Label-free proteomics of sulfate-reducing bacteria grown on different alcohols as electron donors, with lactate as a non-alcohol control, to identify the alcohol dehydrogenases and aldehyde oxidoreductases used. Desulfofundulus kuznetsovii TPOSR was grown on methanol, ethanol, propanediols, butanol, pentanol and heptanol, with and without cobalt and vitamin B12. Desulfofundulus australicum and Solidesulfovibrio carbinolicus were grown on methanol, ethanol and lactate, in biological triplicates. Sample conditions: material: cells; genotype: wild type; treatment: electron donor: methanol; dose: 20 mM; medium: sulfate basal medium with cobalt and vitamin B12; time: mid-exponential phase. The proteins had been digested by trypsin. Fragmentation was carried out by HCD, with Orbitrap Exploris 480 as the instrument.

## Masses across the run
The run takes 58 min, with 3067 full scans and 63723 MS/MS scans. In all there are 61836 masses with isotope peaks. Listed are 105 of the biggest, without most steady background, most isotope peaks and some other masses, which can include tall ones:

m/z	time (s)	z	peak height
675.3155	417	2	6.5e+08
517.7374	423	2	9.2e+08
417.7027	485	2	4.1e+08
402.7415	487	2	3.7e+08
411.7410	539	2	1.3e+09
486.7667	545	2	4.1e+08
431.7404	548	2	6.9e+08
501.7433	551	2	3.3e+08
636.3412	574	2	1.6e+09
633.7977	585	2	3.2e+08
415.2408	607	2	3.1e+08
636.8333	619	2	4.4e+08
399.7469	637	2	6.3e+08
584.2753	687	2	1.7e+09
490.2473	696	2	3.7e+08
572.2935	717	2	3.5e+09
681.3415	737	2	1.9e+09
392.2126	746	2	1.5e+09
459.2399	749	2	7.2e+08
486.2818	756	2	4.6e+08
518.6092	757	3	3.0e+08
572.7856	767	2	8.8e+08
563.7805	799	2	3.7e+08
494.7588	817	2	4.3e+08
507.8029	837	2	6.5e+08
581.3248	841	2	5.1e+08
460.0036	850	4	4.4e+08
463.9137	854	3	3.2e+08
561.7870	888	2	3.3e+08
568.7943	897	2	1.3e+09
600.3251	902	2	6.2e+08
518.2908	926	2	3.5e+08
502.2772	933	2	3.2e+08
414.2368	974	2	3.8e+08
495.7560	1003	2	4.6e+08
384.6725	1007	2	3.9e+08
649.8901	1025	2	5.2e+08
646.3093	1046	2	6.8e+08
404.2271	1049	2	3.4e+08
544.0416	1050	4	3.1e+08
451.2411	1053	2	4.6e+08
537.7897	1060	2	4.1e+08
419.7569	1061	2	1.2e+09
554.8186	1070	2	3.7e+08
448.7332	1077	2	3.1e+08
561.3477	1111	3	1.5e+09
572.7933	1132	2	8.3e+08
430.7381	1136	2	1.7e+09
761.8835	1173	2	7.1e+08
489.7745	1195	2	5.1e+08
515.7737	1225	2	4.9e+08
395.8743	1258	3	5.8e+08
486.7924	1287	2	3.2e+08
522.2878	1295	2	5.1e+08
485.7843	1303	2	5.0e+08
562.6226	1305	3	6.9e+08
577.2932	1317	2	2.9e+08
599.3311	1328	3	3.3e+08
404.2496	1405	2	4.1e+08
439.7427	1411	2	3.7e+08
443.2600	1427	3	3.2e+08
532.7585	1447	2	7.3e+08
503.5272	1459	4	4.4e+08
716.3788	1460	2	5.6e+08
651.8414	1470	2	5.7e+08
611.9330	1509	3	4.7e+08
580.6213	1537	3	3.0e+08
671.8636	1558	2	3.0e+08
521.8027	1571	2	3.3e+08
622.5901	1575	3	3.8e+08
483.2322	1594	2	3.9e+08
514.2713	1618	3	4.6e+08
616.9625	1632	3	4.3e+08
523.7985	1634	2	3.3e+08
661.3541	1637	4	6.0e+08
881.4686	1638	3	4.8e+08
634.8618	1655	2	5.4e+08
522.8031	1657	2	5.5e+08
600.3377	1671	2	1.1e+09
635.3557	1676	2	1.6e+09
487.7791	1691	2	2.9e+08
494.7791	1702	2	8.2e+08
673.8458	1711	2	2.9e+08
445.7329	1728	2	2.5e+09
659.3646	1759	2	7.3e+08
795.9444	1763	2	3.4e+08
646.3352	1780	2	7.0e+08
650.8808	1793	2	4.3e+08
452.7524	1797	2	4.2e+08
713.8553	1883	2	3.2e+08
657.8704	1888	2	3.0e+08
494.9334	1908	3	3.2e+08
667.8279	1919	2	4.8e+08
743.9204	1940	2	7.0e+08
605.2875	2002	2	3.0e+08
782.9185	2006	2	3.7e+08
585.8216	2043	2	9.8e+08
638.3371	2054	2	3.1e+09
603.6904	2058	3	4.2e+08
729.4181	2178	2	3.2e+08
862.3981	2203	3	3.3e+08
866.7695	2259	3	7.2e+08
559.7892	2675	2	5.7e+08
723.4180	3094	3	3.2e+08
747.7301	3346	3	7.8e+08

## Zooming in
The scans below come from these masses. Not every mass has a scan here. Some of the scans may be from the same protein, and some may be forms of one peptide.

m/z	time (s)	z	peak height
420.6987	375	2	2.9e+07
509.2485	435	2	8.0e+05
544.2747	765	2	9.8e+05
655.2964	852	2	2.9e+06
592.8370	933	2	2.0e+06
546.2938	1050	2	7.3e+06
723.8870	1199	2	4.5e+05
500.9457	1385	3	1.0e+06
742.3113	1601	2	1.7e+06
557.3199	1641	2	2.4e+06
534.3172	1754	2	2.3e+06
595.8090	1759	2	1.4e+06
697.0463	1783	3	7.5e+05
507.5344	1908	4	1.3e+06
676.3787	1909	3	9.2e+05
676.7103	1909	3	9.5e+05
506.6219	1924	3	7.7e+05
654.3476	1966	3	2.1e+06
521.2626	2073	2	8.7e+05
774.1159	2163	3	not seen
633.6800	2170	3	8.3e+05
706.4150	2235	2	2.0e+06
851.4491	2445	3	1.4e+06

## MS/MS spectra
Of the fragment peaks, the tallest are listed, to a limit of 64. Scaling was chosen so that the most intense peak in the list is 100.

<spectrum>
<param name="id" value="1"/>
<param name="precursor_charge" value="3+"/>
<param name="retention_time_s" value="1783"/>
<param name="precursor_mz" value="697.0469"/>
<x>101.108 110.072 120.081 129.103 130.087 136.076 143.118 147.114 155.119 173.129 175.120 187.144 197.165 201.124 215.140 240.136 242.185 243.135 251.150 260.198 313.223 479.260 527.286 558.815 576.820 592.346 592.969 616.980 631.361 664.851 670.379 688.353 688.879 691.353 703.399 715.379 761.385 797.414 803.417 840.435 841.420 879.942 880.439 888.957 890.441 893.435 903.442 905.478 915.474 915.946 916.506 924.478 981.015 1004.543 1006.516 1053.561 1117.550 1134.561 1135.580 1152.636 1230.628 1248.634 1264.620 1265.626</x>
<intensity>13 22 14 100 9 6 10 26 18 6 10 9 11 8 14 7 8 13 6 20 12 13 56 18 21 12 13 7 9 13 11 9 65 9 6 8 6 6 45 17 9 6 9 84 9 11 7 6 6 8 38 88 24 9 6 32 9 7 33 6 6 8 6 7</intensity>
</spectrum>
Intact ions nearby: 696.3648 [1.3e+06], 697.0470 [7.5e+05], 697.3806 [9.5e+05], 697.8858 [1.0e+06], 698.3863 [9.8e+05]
Ions assigned:
ion	m/z
a1	101.11
immonium Y	136.08
y1	175.12
b2	242.19
b3	313.22
y9^2	558.82
y15^3	592.97
y11^2	664.85
p-17^3	691.35
y12^2	715.38
y14^2	840.44
y15-18^2	879.94
y15-17^2	880.44
y15^2	888.96
y7-17	915.47
y16-17^2	915.95
y16^2	924.48
y17^2	981.02
Top candidate: KIAPSYTPDALDRMEILR (0.90)
From: ATP-grasp family protein (C3Y92_08250, A0A4V0YQR5, Solidesulfovibrio carbinolicus)
Further peaks fit a co-eluting peptide: ELVHLGDELELK, charge 2, m/z 697.88; its peaks: y1 147.11, b2 243.14, y2 260.20, b4 479.26, b5 592.35, y7 803.42, b8 893.44, y8 916.51, y9 1053.56, y10 1152.64

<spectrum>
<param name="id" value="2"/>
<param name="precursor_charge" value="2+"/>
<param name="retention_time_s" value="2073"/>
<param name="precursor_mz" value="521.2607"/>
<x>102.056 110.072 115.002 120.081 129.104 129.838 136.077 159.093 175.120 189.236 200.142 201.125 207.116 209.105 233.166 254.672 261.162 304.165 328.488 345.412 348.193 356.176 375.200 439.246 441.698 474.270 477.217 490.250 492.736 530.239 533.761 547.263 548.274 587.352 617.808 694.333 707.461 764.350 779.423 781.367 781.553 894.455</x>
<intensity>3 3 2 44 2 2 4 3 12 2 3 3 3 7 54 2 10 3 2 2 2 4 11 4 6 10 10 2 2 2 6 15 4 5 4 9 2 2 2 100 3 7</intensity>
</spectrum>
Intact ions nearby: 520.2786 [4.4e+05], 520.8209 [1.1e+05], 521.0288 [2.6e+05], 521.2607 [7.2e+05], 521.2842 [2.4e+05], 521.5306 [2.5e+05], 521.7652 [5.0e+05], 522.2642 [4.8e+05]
Ions assigned:
ion	m/z
immonium E	102.06
immonium F	120.08
immonium W	159.09
y1	175.12
IS internal	201.13
a2	233.17
b2	261.16
y2	304.17
b3	348.19
y3	490.25
y4-17	530.24
y4	547.26
y5	694.33
y6-17	764.35
y6	781.37
y7	894.46
Top candidate: FISFGWER (0.90)
From: histidine kinase (C3Y92_14775, A0A4P6I3F7, Solidesulfovibrio carbinolicus)
Further peaks fit a co-eluting peptide: AHFYPEHALVSLELVAER, charge 4, m/z 521.03; its peaks: b2 209.11, b3 356.18, y3 375.20, y4 474.27, y5 587.35

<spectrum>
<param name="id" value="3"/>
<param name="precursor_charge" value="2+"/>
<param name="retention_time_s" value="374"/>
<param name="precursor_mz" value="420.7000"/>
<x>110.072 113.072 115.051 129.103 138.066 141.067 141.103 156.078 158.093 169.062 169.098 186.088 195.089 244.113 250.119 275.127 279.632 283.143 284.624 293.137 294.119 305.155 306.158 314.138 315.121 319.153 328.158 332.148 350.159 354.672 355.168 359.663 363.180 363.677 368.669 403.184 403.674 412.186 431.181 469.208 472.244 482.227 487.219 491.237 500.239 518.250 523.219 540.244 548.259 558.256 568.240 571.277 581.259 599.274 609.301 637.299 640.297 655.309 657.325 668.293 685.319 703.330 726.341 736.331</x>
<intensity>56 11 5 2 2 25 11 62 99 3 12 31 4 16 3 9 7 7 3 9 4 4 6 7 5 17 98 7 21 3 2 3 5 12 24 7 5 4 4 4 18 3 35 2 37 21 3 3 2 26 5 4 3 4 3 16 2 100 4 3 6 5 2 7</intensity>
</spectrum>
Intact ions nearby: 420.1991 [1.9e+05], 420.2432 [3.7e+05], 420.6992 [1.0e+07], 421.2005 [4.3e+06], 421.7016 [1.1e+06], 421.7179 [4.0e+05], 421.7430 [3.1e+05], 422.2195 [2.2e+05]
Ions assigned:
ion	m/z
immonium H	110.07
y1-18	138.07
AP-28 internal	141.10
y1	156.08
a2	158.09
b2-17	169.06
AP internal	169.10
b2	186.09
HG internal	195.09
y4^2	244.11
y2-18	275.13
y5^2	279.63
b3	283.14
y2	293.14
PAH internal	306.16
y6^2	328.16
y3-18	332.15
y3	350.16
PAHG internal	363.18
y7^2	363.68
AHGH internal	403.18
p-17^2	412.19
y4-18	469.21
y4	487.22
b5	491.24
PAHGH internal	500.24
b6	548.26
y5	558.26
y6	655.31
a7	657.33
b7-17	668.29
b7	685.32
y7	726.34
Top candidate: NAPAHGHH (0.99)
From: Uncharacterized protein (C3Y92_09875, A0A4P6HLP3, Solidesulfovibrio carbinolicus)

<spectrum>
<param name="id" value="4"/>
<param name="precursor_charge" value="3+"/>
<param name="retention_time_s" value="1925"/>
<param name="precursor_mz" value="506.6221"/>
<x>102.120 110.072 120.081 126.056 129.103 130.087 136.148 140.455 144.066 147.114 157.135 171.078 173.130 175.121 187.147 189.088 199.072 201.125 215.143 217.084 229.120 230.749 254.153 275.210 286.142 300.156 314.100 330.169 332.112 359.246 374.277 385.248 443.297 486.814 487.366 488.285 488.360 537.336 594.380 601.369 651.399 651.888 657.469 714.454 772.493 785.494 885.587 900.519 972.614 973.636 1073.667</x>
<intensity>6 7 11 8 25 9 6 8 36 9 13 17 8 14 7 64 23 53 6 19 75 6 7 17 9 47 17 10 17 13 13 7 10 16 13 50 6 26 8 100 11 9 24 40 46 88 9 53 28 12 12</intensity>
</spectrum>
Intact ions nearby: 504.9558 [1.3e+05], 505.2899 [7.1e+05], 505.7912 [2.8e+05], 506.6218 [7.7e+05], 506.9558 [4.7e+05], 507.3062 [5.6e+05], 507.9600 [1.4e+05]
Ions assigned:
ion	m/z
y1-18	129.10
y1-17	130.09
y1	147.11
a2	189.09
b2-18	199.07
b2	217.08
y2	275.21
LDG internal	286.14
b3-18	314.10
TDL internal	330.17
b3	332.11
y3	374.28
y8^2	443.30
y9^2	486.81
y4	487.37
y10^2	537.34
y12^2	651.40
y6	657.47
y7	772.49
y8	885.59
y9	972.61
y10	1073.67
Top candidate: DTDLTSLDGLIVKK (0.99)
From: ATP-grasp family protein (C3Y92_08250, A0A4V0YQR5, Solidesulfovibrio carbinolicus)
Further peaks fit a co-eluting peptide: LDALLEIAR, charge 2, m/z 507.31; its peaks: y1 175.12, b2 229.12, b3 300.16, y3 359.25, y4 488.29, y5 601.37, y6 714.45, y7 785.49, y8 900.52

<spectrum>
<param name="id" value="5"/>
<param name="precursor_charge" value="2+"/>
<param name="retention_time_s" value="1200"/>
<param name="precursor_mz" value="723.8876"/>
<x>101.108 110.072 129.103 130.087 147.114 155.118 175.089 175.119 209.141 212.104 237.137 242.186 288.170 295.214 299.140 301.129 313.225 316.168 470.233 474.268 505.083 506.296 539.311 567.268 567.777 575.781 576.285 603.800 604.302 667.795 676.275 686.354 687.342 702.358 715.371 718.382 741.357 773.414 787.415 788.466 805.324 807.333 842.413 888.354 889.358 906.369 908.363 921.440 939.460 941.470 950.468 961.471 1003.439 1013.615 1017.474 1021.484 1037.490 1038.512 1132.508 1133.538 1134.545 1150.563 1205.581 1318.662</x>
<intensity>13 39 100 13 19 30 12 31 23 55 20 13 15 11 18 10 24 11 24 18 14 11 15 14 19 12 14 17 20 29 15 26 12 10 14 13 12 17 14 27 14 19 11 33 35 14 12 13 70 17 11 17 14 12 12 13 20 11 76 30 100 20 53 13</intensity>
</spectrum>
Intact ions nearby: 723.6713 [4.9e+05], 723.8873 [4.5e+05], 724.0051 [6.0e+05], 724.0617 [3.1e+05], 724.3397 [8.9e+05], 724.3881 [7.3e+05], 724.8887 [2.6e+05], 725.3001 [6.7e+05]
Relative to scan 1, the neutral mass is about 642.36 Da lighter. Recurring here: that scan's b2, b3 and y1. Shifted by that mass, divided by the ion's charge: scan 1's y15^2 to 567.78 (y10^2 here).
Ions assigned:
ion	m/z
a1	101.11
y1	175.12
b2	242.19
b3-18	295.21
b3	313.23
y4	474.27
y10^2	567.78
y6	686.35
p-17^2	715.37
y8	950.47
y9	1037.49
y10	1134.55
y11	1205.58
y12	1318.66
Top candidate: KIAPSYTPDALDR (0.99)
From: ATP-grasp family protein (C3Y92_08250, A0A4V0YQR5, Solidesulfovibrio carbinolicus)

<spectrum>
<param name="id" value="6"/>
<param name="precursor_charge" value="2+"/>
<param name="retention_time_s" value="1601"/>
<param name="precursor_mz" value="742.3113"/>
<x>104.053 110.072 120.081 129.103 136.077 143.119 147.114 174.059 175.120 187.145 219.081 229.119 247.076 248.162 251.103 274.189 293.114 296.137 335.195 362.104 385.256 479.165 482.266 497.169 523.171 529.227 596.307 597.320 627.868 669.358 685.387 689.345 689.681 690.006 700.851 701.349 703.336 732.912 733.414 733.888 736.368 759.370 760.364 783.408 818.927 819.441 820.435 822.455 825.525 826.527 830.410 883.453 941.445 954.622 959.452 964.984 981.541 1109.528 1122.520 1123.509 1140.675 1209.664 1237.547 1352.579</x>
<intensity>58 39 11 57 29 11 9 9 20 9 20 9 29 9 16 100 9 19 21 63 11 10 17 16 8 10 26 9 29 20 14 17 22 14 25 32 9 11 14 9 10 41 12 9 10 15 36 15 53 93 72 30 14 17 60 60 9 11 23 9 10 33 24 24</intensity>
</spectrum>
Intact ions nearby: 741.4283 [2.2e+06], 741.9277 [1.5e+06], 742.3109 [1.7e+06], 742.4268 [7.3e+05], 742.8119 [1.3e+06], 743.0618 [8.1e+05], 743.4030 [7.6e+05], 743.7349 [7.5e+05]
Ions assigned:
ion	m/z
immonium M	104.05
immonium F	120.08
y1-18	129.10
immonium Y	136.08
y1	147.11
a2	219.08
b2	247.08
y2	248.16
y3	335.20
b3	362.10
y4	482.27
DDYE internal	523.17
y5	596.31
y6	759.37
y7	830.41
y8-18	941.45
y8	959.45
y9	1122.52
y10	1237.55
y11	1352.58
Top candidate: MDDYEAYNFSTK (0.99)
From: histidine kinase (C3Y92_14775, A0A4P6I3F7, Solidesulfovibrio carbinolicus)

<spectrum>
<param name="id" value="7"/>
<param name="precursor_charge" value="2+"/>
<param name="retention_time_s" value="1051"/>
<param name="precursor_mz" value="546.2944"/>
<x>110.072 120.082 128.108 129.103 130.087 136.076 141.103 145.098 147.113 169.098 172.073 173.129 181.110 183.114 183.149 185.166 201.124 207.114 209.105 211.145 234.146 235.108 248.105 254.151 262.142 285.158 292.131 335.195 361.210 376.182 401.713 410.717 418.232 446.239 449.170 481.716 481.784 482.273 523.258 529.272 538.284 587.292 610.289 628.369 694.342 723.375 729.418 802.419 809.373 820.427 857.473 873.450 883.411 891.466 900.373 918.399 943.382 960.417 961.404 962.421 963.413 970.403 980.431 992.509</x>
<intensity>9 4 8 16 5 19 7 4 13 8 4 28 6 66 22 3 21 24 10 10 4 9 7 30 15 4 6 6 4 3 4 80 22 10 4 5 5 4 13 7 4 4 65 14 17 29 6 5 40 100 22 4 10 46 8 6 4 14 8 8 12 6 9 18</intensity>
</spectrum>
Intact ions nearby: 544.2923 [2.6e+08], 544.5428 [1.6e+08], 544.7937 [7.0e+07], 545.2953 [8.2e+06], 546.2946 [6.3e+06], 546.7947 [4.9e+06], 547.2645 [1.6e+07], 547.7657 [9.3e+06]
Ions assigned:
ion	m/z
y1-18	129.10
y1-17	130.09
AP-28 internal	141.10
y1	147.11
AP internal	169.10
a2	173.13
b2-18	183.11
PI-28 internal	183.15
b2	201.12
PI internal	211.15
y2	234.15
b3-18	254.15
y3	335.20
y8-18^2	401.71
y8^2	410.72
y9^2	446.24
y5	523.26
PISGMT internal	587.29
y6	610.29
y7	723.38
y8-18	802.42
y8	820.43
y9-18	873.45
y9	891.47
y10	992.51
Top candidate: VTAPISGMTSK (0.99)
From: Efflux transporter periplasmic adaptor subunit (C3Y92_13035, A0A4P6I2N6, Solidesulfovibrio carbinolicus)

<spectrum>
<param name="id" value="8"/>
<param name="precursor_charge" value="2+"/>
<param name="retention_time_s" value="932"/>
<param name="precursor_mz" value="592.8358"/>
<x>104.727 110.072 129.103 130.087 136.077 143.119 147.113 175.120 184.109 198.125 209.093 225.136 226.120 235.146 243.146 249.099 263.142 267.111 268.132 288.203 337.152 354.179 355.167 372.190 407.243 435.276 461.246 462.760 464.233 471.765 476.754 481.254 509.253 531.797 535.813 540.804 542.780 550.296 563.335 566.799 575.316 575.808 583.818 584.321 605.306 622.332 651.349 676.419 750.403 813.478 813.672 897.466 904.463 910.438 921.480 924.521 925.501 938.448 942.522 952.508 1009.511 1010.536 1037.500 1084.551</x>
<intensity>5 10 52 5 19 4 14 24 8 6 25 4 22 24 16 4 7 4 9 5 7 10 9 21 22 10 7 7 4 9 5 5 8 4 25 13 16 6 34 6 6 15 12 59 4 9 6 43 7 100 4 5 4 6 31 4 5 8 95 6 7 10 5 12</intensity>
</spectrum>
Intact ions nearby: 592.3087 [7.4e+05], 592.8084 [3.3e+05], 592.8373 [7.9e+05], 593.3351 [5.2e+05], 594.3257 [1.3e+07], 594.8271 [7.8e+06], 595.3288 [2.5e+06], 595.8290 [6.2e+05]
Ions assigned:
ion	m/z
immonium H	110.07
y1	175.12
b2-18	225.14
b2-17	226.12
b2	243.15
EH-18 internal	249.10
EH internal	267.11
y2	288.20
b3-18	354.18
b3-17	355.17
b3	372.19
y6^2	407.24
y3	435.28
y7-18^2	462.76
y7^2	471.77
a4	481.25
b4	509.25
y8^2	535.81
y4	563.34
p-17^2	584.32
b5-17	605.31
b5	622.33
y5	676.42
b6	750.40
y6	813.48
b7	897.47
y7-18	924.52
y7-17	925.50
y7	942.52
b8	1010.54
Top candidate: NKEHLQFIR (0.99)
From: histidine kinase (C3Y92_14775, A0A4P6I3F7, Solidesulfovibrio carbinolicus)

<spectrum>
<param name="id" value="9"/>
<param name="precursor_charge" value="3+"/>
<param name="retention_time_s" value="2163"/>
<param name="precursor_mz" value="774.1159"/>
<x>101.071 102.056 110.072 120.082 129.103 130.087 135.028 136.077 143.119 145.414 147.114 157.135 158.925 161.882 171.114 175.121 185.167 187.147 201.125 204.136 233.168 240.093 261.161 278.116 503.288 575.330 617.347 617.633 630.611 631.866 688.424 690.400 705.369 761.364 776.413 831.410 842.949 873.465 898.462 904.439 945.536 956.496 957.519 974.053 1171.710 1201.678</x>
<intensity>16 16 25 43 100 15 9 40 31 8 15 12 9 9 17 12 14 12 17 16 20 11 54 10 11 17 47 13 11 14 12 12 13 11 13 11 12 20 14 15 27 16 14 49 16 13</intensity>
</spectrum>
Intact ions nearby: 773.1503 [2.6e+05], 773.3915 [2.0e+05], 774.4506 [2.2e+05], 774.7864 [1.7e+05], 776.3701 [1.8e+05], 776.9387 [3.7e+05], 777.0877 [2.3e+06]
Ions assigned:
ion	m/z
immonium Q	101.07
immonium E	102.06
immonium H	110.07
immonium F	120.08
y1	175.12
a2	233.17
b2	261.16
b10^2	575.33
y5	617.35
b11^2	631.87
b12^2	688.42
y8	945.54
y17^2	974.05
Top candidate: LFIPIKGNHELISQLPFTPR (0.90)
From: histidine kinase (C3Y92_14775, A0A4P6I3F7, Solidesulfovibrio carbinolicus)

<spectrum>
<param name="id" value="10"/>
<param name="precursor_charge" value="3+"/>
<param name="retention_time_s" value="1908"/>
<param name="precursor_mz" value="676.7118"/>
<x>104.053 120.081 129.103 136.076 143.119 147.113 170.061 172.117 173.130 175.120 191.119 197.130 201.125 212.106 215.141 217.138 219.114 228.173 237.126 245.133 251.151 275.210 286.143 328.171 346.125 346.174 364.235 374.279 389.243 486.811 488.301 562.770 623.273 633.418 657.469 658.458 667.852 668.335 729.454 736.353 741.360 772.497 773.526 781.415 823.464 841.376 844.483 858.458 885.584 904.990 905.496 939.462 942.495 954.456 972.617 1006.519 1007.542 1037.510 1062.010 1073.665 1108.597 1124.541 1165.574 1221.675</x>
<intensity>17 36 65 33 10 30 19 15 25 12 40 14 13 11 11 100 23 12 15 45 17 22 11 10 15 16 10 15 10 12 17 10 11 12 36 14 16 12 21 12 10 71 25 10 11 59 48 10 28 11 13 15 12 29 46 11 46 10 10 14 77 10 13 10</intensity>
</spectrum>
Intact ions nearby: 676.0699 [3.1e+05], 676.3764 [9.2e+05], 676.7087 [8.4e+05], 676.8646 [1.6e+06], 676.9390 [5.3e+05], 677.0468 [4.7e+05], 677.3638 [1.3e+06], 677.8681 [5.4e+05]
Ions assigned:
ion	m/z
immonium F	120.08
y1-18	129.10
immonium Y	136.08
y1	147.11
a2	191.12
b2	219.11
y2	275.21
LDG internal	286.14
y3	374.28
y9^2	486.81
b10-18^2	562.77
y6	657.47
y7	772.50
b7	841.38
y8	885.58
b8	954.46
y9	972.62
b9-18	1037.51
y10	1073.67
b10-18	1124.54
Top candidate: AFYKDTDLTSLDGLIVKK with an M+1 precursor (0.99)
From: ATP-grasp family protein (C3Y92_08250, A0A4V0YQR5, Solidesulfovibrio carbinolicus)

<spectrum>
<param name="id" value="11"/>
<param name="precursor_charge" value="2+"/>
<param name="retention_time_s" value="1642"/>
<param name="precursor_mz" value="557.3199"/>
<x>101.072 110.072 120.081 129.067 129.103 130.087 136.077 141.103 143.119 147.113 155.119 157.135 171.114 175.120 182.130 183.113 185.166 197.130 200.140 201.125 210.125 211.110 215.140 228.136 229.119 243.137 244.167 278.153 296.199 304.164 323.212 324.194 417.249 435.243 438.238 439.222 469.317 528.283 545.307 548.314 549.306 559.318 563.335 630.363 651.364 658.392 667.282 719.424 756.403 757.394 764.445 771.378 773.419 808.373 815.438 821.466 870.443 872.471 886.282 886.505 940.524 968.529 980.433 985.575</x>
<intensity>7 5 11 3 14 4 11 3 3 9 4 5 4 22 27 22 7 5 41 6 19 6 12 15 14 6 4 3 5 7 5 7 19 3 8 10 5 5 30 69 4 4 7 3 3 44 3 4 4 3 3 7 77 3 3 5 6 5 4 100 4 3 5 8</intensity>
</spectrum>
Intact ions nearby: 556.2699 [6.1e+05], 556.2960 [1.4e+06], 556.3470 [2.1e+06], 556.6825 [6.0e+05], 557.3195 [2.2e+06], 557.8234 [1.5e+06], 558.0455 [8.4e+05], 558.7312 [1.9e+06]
Ions assigned:
ion	m/z
a1	101.07
y1	175.12
a2	200.14
ID-28 internal	201.13
b2-18	210.13
b2-17	211.11
LE-28 internal	215.14
b2	228.14
ID internal	229.12
LE internal	243.14
y2	304.16
b3-18	323.21
b3-17	324.19
y3	417.25
y7-17^2	435.24
b4-18	438.24
b4-17	439.22
y4-17	528.28
y4	545.31
p-18^2	548.31
y5	658.39
y6	773.42
y7	886.51
y8	985.58
Top candidate: QVIDLQLER (0.99)
From: histidine kinase (C3Y92_14775, A0A4P6I3F7, Solidesulfovibrio carbinolicus)

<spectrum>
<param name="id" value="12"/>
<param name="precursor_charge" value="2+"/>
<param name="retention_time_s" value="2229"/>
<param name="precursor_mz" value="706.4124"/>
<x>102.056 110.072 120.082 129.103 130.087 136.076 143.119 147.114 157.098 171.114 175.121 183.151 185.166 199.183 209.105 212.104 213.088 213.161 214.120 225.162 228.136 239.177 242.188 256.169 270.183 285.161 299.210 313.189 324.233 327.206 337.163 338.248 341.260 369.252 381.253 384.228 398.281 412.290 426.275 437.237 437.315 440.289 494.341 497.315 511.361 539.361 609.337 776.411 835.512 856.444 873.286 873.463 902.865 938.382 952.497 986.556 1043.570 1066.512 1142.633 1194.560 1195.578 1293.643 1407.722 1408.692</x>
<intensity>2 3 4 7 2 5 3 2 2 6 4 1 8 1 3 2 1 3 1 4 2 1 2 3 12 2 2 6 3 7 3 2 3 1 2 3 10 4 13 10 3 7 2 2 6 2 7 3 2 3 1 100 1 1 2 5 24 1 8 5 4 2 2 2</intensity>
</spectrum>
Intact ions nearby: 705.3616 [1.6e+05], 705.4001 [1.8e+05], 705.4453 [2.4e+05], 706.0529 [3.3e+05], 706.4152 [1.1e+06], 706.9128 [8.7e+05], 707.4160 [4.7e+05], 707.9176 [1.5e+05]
Ions assigned:
ion	m/z
GV-28 internal	129.10
a2	143.12
GV internal	157.10
b2	171.11
y1	175.12
PGG internal	212.10
a3	242.19
GVV internal	256.17
b3	270.18
GVVG internal	313.19
a4	341.26
b4	369.25
a5	398.28
b5	426.28
y8^2	437.24
a6	511.36
b6	539.36
y7	776.41
y8-17	856.44
y8	873.46
y9	986.56
y10	1043.57
y11	1142.63
Top candidate: IGVVGIPGGWSTLR (0.99)
From: ATP-grasp family protein (C3Y92_08250, A0A4V0YQR5, Solidesulfovibrio carbinolicus)
Further peaks fit a co-eluting peptide: IVGGVAVINVGAATETEMKEK, charge 3, m/z 706.05; its peaks: y1 147.11, b2 213.16, b4 327.21, b6 497.32, y9 1066.51, y12 1293.64

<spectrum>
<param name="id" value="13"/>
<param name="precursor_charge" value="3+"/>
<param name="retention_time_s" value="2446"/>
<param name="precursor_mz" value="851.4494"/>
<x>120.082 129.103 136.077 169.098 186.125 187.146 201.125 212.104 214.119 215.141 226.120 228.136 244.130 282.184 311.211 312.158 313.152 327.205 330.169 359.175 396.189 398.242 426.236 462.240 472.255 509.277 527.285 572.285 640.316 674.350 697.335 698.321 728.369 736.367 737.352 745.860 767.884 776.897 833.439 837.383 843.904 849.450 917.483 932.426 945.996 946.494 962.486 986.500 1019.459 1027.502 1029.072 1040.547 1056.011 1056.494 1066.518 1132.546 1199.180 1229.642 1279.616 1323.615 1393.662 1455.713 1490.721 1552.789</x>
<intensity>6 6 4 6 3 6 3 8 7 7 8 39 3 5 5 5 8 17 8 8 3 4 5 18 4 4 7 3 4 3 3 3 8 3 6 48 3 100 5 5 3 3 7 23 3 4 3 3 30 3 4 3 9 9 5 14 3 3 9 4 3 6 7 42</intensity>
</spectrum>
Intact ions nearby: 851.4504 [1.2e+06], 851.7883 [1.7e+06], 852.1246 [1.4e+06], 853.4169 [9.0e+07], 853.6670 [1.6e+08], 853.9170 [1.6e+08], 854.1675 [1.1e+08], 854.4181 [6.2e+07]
Ions assigned:
ion	m/z
immonium F	120.08
PA internal	169.10
NV-28 internal	186.13
NV internal	214.12
GPA internal	226.12
b2	228.14
TAA internal	244.13
PAI internal	282.18
SGPA internal	313.15
b3	327.21
y13^2	728.37
y6	736.37
y14-18^2	767.88
y14^2	776.90
y15^2	833.44
y7	849.45
y17^2	917.48
y18^2	946.00
y18^2 M+1	946.49
y11	1229.64
y14	1552.79
Top candidate: LNVFTSGPAIPPETAAHLFEEGVR (0.90)
From: histidine kinase (C3Y92_14775, A0A4P6I3F7, Solidesulfovibrio carbinolicus)
Further peaks fit a co-eluting peptide: ITDIGGAAVEGFVHTTFPYDPSMK, charge 3, m/z 851.76; its peaks: b2 215.14, b3 330.17, y4 462.24, y7 837.38, y11 1323.62

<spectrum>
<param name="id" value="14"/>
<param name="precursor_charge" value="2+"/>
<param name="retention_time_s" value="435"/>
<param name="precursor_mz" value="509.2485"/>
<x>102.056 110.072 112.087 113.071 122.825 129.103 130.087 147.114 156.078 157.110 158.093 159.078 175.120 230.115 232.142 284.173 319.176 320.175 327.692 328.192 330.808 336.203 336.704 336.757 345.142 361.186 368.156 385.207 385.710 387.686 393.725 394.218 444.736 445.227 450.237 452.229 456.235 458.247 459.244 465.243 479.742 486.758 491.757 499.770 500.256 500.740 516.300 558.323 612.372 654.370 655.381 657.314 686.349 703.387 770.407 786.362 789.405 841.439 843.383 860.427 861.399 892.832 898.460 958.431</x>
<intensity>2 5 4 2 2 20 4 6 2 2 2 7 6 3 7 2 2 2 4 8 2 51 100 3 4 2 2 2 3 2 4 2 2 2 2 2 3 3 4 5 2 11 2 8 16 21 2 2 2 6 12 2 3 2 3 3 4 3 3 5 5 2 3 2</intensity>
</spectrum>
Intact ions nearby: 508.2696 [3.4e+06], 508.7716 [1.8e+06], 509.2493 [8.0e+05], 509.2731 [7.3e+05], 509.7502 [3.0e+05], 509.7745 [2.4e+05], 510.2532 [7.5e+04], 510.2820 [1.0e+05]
Ions assigned:
ion	m/z
immonium E	102.06
immonium H	110.07
immonium R-17	112.09
y1-18	157.11
y1-17	158.09
y1	175.12
y2	232.14
y3	361.19
y6^2	387.69
p-18^2	500.26
p-17^2	500.74
b5	657.31
b6	786.36
b7	843.38
y7	861.40
Top candidate: RSHFEEGR (0.75)
From: histidine kinase (C3Y92_14775, A0A4P6I3F7, Solidesulfovibrio carbinolicus), if the peptide is right

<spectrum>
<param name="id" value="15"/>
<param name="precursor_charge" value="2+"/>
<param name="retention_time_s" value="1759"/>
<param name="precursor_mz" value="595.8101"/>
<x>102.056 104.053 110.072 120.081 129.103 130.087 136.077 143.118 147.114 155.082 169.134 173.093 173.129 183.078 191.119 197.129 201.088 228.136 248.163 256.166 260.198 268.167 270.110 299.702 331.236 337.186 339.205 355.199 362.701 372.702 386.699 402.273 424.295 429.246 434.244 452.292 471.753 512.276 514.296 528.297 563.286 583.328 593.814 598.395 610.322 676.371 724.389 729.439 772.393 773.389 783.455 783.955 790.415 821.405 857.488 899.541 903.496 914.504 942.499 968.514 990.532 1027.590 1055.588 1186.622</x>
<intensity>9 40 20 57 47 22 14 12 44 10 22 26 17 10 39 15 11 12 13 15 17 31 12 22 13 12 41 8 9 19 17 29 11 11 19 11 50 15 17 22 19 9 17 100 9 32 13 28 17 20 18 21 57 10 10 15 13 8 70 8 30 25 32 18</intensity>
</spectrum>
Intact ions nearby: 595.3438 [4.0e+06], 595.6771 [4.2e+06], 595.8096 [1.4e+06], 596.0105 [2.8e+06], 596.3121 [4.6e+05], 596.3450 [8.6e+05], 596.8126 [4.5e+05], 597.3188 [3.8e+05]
Ions assigned:
ion	m/z
a1	102.06
y1-18	129.10
y1-17	130.09
y1	147.11
a2	173.09
b2-18	183.08
b2	201.09
y2	248.16
b3-18	270.11
y3	434.24
y4	563.29
b6-18	610.32
y5	676.37
y6-17	773.39
y6	790.42
y7	903.50
y8	990.53
Top candidate: EASLNLEWTK (0.99)
From: Efflux transporter periplasmic adaptor subunit (C3Y92_13035, A0A4P6I2N6, Solidesulfovibrio carbinolicus)
Further peaks fit a co-eluting peptide: AFHRPYLGIMPVAALK, charge 3, m/z 595.34; its peaks: y2 260.20, y3 331.24, y4 402.27, b4 512.28, y6 598.40, y7 729.44, b6 772.39, y9 899.54, b8 942.50, b9 1055.59, b10 1186.62

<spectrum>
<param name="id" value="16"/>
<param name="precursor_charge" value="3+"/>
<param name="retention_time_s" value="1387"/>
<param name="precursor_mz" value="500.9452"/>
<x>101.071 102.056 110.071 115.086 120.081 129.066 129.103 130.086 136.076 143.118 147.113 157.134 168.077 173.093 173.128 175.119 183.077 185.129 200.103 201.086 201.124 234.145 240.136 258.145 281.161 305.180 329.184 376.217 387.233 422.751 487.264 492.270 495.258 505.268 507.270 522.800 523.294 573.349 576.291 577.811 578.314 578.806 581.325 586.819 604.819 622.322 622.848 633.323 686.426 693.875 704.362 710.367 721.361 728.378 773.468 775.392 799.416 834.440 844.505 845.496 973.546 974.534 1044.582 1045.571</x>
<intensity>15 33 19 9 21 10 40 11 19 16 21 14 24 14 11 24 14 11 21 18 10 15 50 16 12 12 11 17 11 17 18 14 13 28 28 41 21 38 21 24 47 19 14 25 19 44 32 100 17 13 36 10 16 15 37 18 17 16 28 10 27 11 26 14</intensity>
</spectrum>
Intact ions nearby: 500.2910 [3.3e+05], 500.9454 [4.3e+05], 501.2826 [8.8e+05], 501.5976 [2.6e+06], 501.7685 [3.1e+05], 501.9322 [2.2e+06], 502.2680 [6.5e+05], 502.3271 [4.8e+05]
Ions assigned:
ion	m/z
immonium Q	101.07
immonium E	102.06
y1	175.12
b3-18	240.14
b3	258.15
b4	329.18
y7^2	387.23
y8^2	422.75
p-17^3	495.26
y10^2	522.80
y5	573.35
y11-18^2	577.81
y11-17^2	578.31
y11^2	586.82
y6	686.43
y7	773.47
y8	844.51
y9	973.55
y10	1044.58
Top candidate: GSLAQAEASLAQAKR (0.99)
From: Efflux transporter periplasmic adaptor subunit (C3Y92_13035, A0A4P6I2N6, Solidesulfovibrio carbinolicus)
Further peaks fit a co-eluting peptide: EKDLLEAAGAEAASK, charge 3, m/z 501.60; its peaks: y1 147.11, y2 234.15, y7 633.32, y8 704.36, y9 775.39, b7 799.42

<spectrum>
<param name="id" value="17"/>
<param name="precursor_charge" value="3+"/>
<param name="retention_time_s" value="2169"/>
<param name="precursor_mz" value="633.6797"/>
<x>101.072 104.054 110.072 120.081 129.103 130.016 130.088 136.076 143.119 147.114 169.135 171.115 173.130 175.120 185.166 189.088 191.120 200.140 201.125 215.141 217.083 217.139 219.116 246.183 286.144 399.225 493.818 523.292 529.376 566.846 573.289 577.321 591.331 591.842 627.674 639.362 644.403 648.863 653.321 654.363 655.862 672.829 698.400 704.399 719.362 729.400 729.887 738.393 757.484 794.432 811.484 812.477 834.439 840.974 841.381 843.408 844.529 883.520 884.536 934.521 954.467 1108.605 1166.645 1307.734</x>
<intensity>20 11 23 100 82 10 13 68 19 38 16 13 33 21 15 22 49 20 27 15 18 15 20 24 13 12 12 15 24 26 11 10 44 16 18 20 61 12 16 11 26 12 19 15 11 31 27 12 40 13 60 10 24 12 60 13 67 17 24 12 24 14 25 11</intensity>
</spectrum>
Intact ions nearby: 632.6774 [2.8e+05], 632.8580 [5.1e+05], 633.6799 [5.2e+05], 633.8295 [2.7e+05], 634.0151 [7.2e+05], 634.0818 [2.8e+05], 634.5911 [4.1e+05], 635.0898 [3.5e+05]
Ions assigned:
ion	m/z
immonium F	120.08
y1-18	129.10
y1-17	130.09
immonium Y	136.08
y1	147.11
a2	191.12
b2	219.12
y2	246.18
LDG internal	286.14
LDGL internal	399.23
y5	529.38
p-18^3	627.67
y6	644.40
y7	757.48
b7	841.38
y8	844.53
b8	954.47
Top candidate: AFYKDTDLTSLDGLIVK (0.99)
From: ATP-grasp family protein (C3Y92_08250, A0A4V0YQR5, Solidesulfovibrio carbinolicus)

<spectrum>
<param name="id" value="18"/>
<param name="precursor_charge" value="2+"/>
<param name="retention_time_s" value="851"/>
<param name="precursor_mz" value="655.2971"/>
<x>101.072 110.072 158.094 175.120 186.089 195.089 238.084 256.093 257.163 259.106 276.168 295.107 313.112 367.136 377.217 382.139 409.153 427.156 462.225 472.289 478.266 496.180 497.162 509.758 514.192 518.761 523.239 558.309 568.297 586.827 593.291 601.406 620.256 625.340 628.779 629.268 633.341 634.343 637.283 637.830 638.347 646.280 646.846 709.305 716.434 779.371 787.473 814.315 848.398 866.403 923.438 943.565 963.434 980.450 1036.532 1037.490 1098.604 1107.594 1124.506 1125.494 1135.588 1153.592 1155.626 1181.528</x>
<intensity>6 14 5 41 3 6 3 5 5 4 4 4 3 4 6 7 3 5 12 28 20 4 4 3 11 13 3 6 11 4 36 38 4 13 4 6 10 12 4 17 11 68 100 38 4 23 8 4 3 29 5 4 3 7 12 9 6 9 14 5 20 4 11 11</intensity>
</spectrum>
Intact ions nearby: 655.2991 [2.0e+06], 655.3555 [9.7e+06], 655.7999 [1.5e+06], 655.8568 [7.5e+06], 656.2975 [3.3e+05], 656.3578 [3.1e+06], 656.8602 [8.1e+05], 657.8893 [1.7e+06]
Ions assigned:
ion	m/z
a1	101.07
a2	158.09
y1	175.12
b2	186.09
b3-17	256.09
SGN internal	259.11
y2	276.17
b4-17	313.11
y3	377.22
b5-17	427.16
y4	478.27
b6-17	514.19
y5	593.29
y6	779.37
b8-18	814.32
y7-18	848.40
y7	866.40
y8-17	963.43
y8	980.45
y10	1124.51
y11	1181.53
Top candidate: QGSGNSWDTTTR (0.99)
From: ATP-grasp family protein (C3Y92_08250, A0A4V0YQR5, Solidesulfovibrio carbinolicus)
Further peaks fit a co-eluting peptide: HGGDRADLTIVR, charge 2, m/z 655.35; its peaks: b2 195.09, b4 367.14, b5 523.24, y5 601.41, b7 709.31, y6 716.43, y7 787.47, b9 923.44, b11 1135.59

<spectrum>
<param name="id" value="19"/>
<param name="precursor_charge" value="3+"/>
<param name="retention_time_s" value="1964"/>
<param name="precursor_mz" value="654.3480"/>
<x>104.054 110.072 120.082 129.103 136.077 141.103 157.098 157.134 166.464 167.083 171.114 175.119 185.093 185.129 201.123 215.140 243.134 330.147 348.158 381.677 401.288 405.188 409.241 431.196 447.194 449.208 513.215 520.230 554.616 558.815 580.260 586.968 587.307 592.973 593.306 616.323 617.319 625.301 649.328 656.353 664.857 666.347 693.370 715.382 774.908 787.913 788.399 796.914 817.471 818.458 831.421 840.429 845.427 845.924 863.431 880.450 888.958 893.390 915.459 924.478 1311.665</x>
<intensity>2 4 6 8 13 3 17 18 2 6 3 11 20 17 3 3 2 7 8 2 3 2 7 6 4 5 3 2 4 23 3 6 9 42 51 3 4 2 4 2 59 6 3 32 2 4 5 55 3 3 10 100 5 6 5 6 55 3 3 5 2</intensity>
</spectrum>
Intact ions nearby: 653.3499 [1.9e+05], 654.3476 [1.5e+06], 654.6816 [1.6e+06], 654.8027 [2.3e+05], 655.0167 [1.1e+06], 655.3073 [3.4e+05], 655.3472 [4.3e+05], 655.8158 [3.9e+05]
Relative to scan 1, this peptide measures about 128.10 Da lighter. Recurring here: scan 1's y1, y9^2, y11^2, y12^2, y14^2, y15^2, y15^3 and y16^2. Moved by the same mass: scan 1's b3 to 185.13 (b2 here).
Ions assigned:
ion	m/z
immonium M	104.05
immonium Y	136.08
PS-28 internal	157.10
a2	157.13
PS-18 internal	167.08
y1	175.12
PS internal	185.09
b2	185.13
EI-28 internal	215.14
EI internal	243.13
PSY-18 internal	330.15
PSY internal	348.16
y3	401.29
y6^2	409.24
PSYT internal	449.21
y9^2	558.82
y15^3	592.97
y15^3 M+1	593.31
y10^2	616.32
y11^2	664.86
y12^2	715.38
y13-18^2	787.91
y13-17^2	788.40
y13^2	796.91
y6	817.47
y14-18^2	831.42
y14^2	840.43
y15-17^2	880.45
y15^2	888.96
y16^2	924.48
y11-17	1311.67
Top candidate: IAPSYTPDALDRMEILR (0.99)
From: ATP-grasp family protein (C3Y92_08250, A0A4V0YQR5, Solidesulfovibrio carbinolicus)

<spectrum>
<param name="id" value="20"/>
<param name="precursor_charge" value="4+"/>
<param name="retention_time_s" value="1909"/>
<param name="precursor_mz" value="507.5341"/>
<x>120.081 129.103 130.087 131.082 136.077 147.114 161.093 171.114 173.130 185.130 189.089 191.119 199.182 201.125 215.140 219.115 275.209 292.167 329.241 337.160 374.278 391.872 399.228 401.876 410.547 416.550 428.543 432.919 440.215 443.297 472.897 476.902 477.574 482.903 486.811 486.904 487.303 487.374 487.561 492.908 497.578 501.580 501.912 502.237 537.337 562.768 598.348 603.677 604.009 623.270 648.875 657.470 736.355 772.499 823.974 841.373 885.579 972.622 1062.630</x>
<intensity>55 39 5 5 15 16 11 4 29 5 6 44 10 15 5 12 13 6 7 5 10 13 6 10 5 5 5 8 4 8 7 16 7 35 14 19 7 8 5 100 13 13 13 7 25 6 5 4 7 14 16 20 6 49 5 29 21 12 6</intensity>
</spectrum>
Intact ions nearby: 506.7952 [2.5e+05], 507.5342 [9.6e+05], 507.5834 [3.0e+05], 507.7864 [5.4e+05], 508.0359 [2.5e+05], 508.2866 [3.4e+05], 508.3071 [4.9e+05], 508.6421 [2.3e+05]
Compared with scan 17, this peptide measures about 128.09 Da heavier. Shared peaks include scan 17's b2, b7 and y1. Moved by the same mass: scan 17's y2 to 374.28 (y3 here), y5 to 657.47 (y6 here), y6 to 772.50 (y7 here), y7 to 885.58 (y8 here), y8 to 972.62 (y9 here).
Ions assigned:
ion	m/z
immonium F	120.08
y1-18	129.10
y1-17	130.09
immonium Y	136.08
y1	147.11
TS-28 internal	161.09
GL internal	171.11
SL-28 internal	173.13
TS internal	189.09
a2	191.12
SL internal	201.13
LT internal	215.14
b2	219.12
y2	275.21
YK internal	292.17
y6^2	329.24
y3	374.28
LDGL internal	399.23
y8^2	443.30
y9^2	486.81
y10^2	537.34
b10-18^2	562.77
y16^3	603.68
y16^3 M+1	604.01
y6	657.47
y7	772.50
b7	841.37
y8	885.58
y9	972.62
Top candidate: AFYKDTDLTSLDGLIVKK (0.99)
From: ATP-grasp family protein (C3Y92_08250, A0A4V0YQR5, Solidesulfovibrio carbinolicus)

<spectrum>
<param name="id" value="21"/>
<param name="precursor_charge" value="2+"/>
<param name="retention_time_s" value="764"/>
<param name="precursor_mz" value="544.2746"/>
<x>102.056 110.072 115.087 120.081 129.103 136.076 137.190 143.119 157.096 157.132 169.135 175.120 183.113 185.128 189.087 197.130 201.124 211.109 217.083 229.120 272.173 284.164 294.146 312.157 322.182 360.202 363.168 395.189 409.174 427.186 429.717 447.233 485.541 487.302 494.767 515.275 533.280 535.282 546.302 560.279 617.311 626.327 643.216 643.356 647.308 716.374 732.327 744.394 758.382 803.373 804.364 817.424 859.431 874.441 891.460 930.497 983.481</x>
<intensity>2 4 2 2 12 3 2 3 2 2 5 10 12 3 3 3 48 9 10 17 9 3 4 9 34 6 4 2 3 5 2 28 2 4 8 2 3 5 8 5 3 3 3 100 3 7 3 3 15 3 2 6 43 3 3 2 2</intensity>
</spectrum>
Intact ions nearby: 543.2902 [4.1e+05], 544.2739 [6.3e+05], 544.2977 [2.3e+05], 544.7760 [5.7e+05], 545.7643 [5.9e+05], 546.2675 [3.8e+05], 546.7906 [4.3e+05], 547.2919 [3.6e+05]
Ions assigned:
ion	m/z
a1	102.06
PV-28 internal	169.14
y1	175.12
TD-28 internal	189.09
PV internal	197.13
a2	201.12
b2-18	211.11
TD internal	217.08
b2	229.12
PVS internal	284.16
b3-18	312.16
y6^2	322.18
y3	360.20
b4-18	427.19
y4	447.23
y5	546.30
y6-17	626.33
y6	643.36
y7	758.38
y8	859.43
Top candidate: EVTDPVSGQR (0.99)
From: histidine kinase (C3Y92_14775, A0A4P6I3F7, Solidesulfovibrio carbinolicus)

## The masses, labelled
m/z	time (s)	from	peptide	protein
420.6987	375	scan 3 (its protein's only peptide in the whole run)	NAPAHGHH	Uncharacterized protein (A0A4P6HLP3) (rests on one peptide)
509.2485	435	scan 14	RSHFEEGR (uncertain)	histidine kinase (A0A4P6I3F7), if the peptide is right
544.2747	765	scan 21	EVTDPVSGQR	histidine kinase (A0A4P6I3F7)
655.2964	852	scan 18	QGSGNSWDTTTR	ATP-grasp family protein (A0A4V0YQR5)
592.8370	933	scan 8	NKEHLQFIR	histidine kinase (A0A4P6I3F7)
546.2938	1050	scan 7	VTAPISGMTSK	Efflux transporter periplasmic adaptor subunit (A0A4P6I2N6)
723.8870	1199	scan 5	KIAPSYTPDALDR	ATP-grasp family protein (A0A4V0YQR5)
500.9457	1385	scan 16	GSLAQAEASLAQAKR	Efflux transporter periplasmic adaptor subunit (A0A4P6I2N6)
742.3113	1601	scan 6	MDDYEAYNFSTK	histidine kinase (A0A4P6I3F7)
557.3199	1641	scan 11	QVIDLQLER	histidine kinase (A0A4P6I3F7)
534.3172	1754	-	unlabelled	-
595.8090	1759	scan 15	EASLNLEWTK	Efflux transporter periplasmic adaptor subunit (A0A4P6I2N6)
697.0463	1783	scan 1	KIAPSYTPDALDRMEILR	ATP-grasp family protein (A0A4V0YQR5)
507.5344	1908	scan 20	AFYKDTDLTSLDGLIVKK	ATP-grasp family protein (A0A4V0YQR5)
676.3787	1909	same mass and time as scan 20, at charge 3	AFYKDTDLTSLDGLIVKK	ATP-grasp family protein (A0A4V0YQR5)
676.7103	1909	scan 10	AFYKDTDLTSLDGLIVKK with an M+1 precursor	ATP-grasp family protein (A0A4V0YQR5)
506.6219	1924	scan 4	DTDLTSLDGLIVKK	ATP-grasp family protein (A0A4V0YQR5)
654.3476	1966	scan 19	IAPSYTPDALDRMEILR	ATP-grasp family protein (A0A4V0YQR5)
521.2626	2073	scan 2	FISFGWER	histidine kinase (A0A4P6I3F7)
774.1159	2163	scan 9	LFIPIKGNHELISQLPFTPR	histidine kinase (A0A4P6I3F7)
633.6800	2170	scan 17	AFYKDTDLTSLDGLIVK	ATP-grasp family protein (A0A4V0YQR5)
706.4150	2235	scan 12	IGVVGIPGGWSTLR	ATP-grasp family protein (A0A4V0YQR5)
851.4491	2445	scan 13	LNVFTSGPAIPPETAAHLFEEGVR	histidine kinase (A0A4P6I3F7)

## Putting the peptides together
- Scans 1, 4, 5, 10, 12, 17, 18, 19 and 20: 8 peptides of ATP-grasp family protein (C3Y92_08250, A0A4V0YQR5, Solidesulfovibrio carbinolicus). These scans cover residues 4-17, 46-80 and 206-217 of its 294 residues.
- Scans 2, 6, 8, 9, 11, 13 and 21: 7 peptides of histidine kinase (C3Y92_14775, A0A4P6I3F7, Solidesulfovibrio carbinolicus). These scans cover residues 41-52, 132-151, 194-202, 322-330, 380-389, 392-399 and 413-436 of its 485 residues. Scan 14 may belong here too.
- Scans 7, 15 and 16: 3 peptides of Efflux transporter periplasmic adaptor subunit (C3Y92_13035, A0A4P6I2N6, Solidesulfovibrio carbinolicus). These scans cover residues 117-131 and 173-193 of its 426 residues.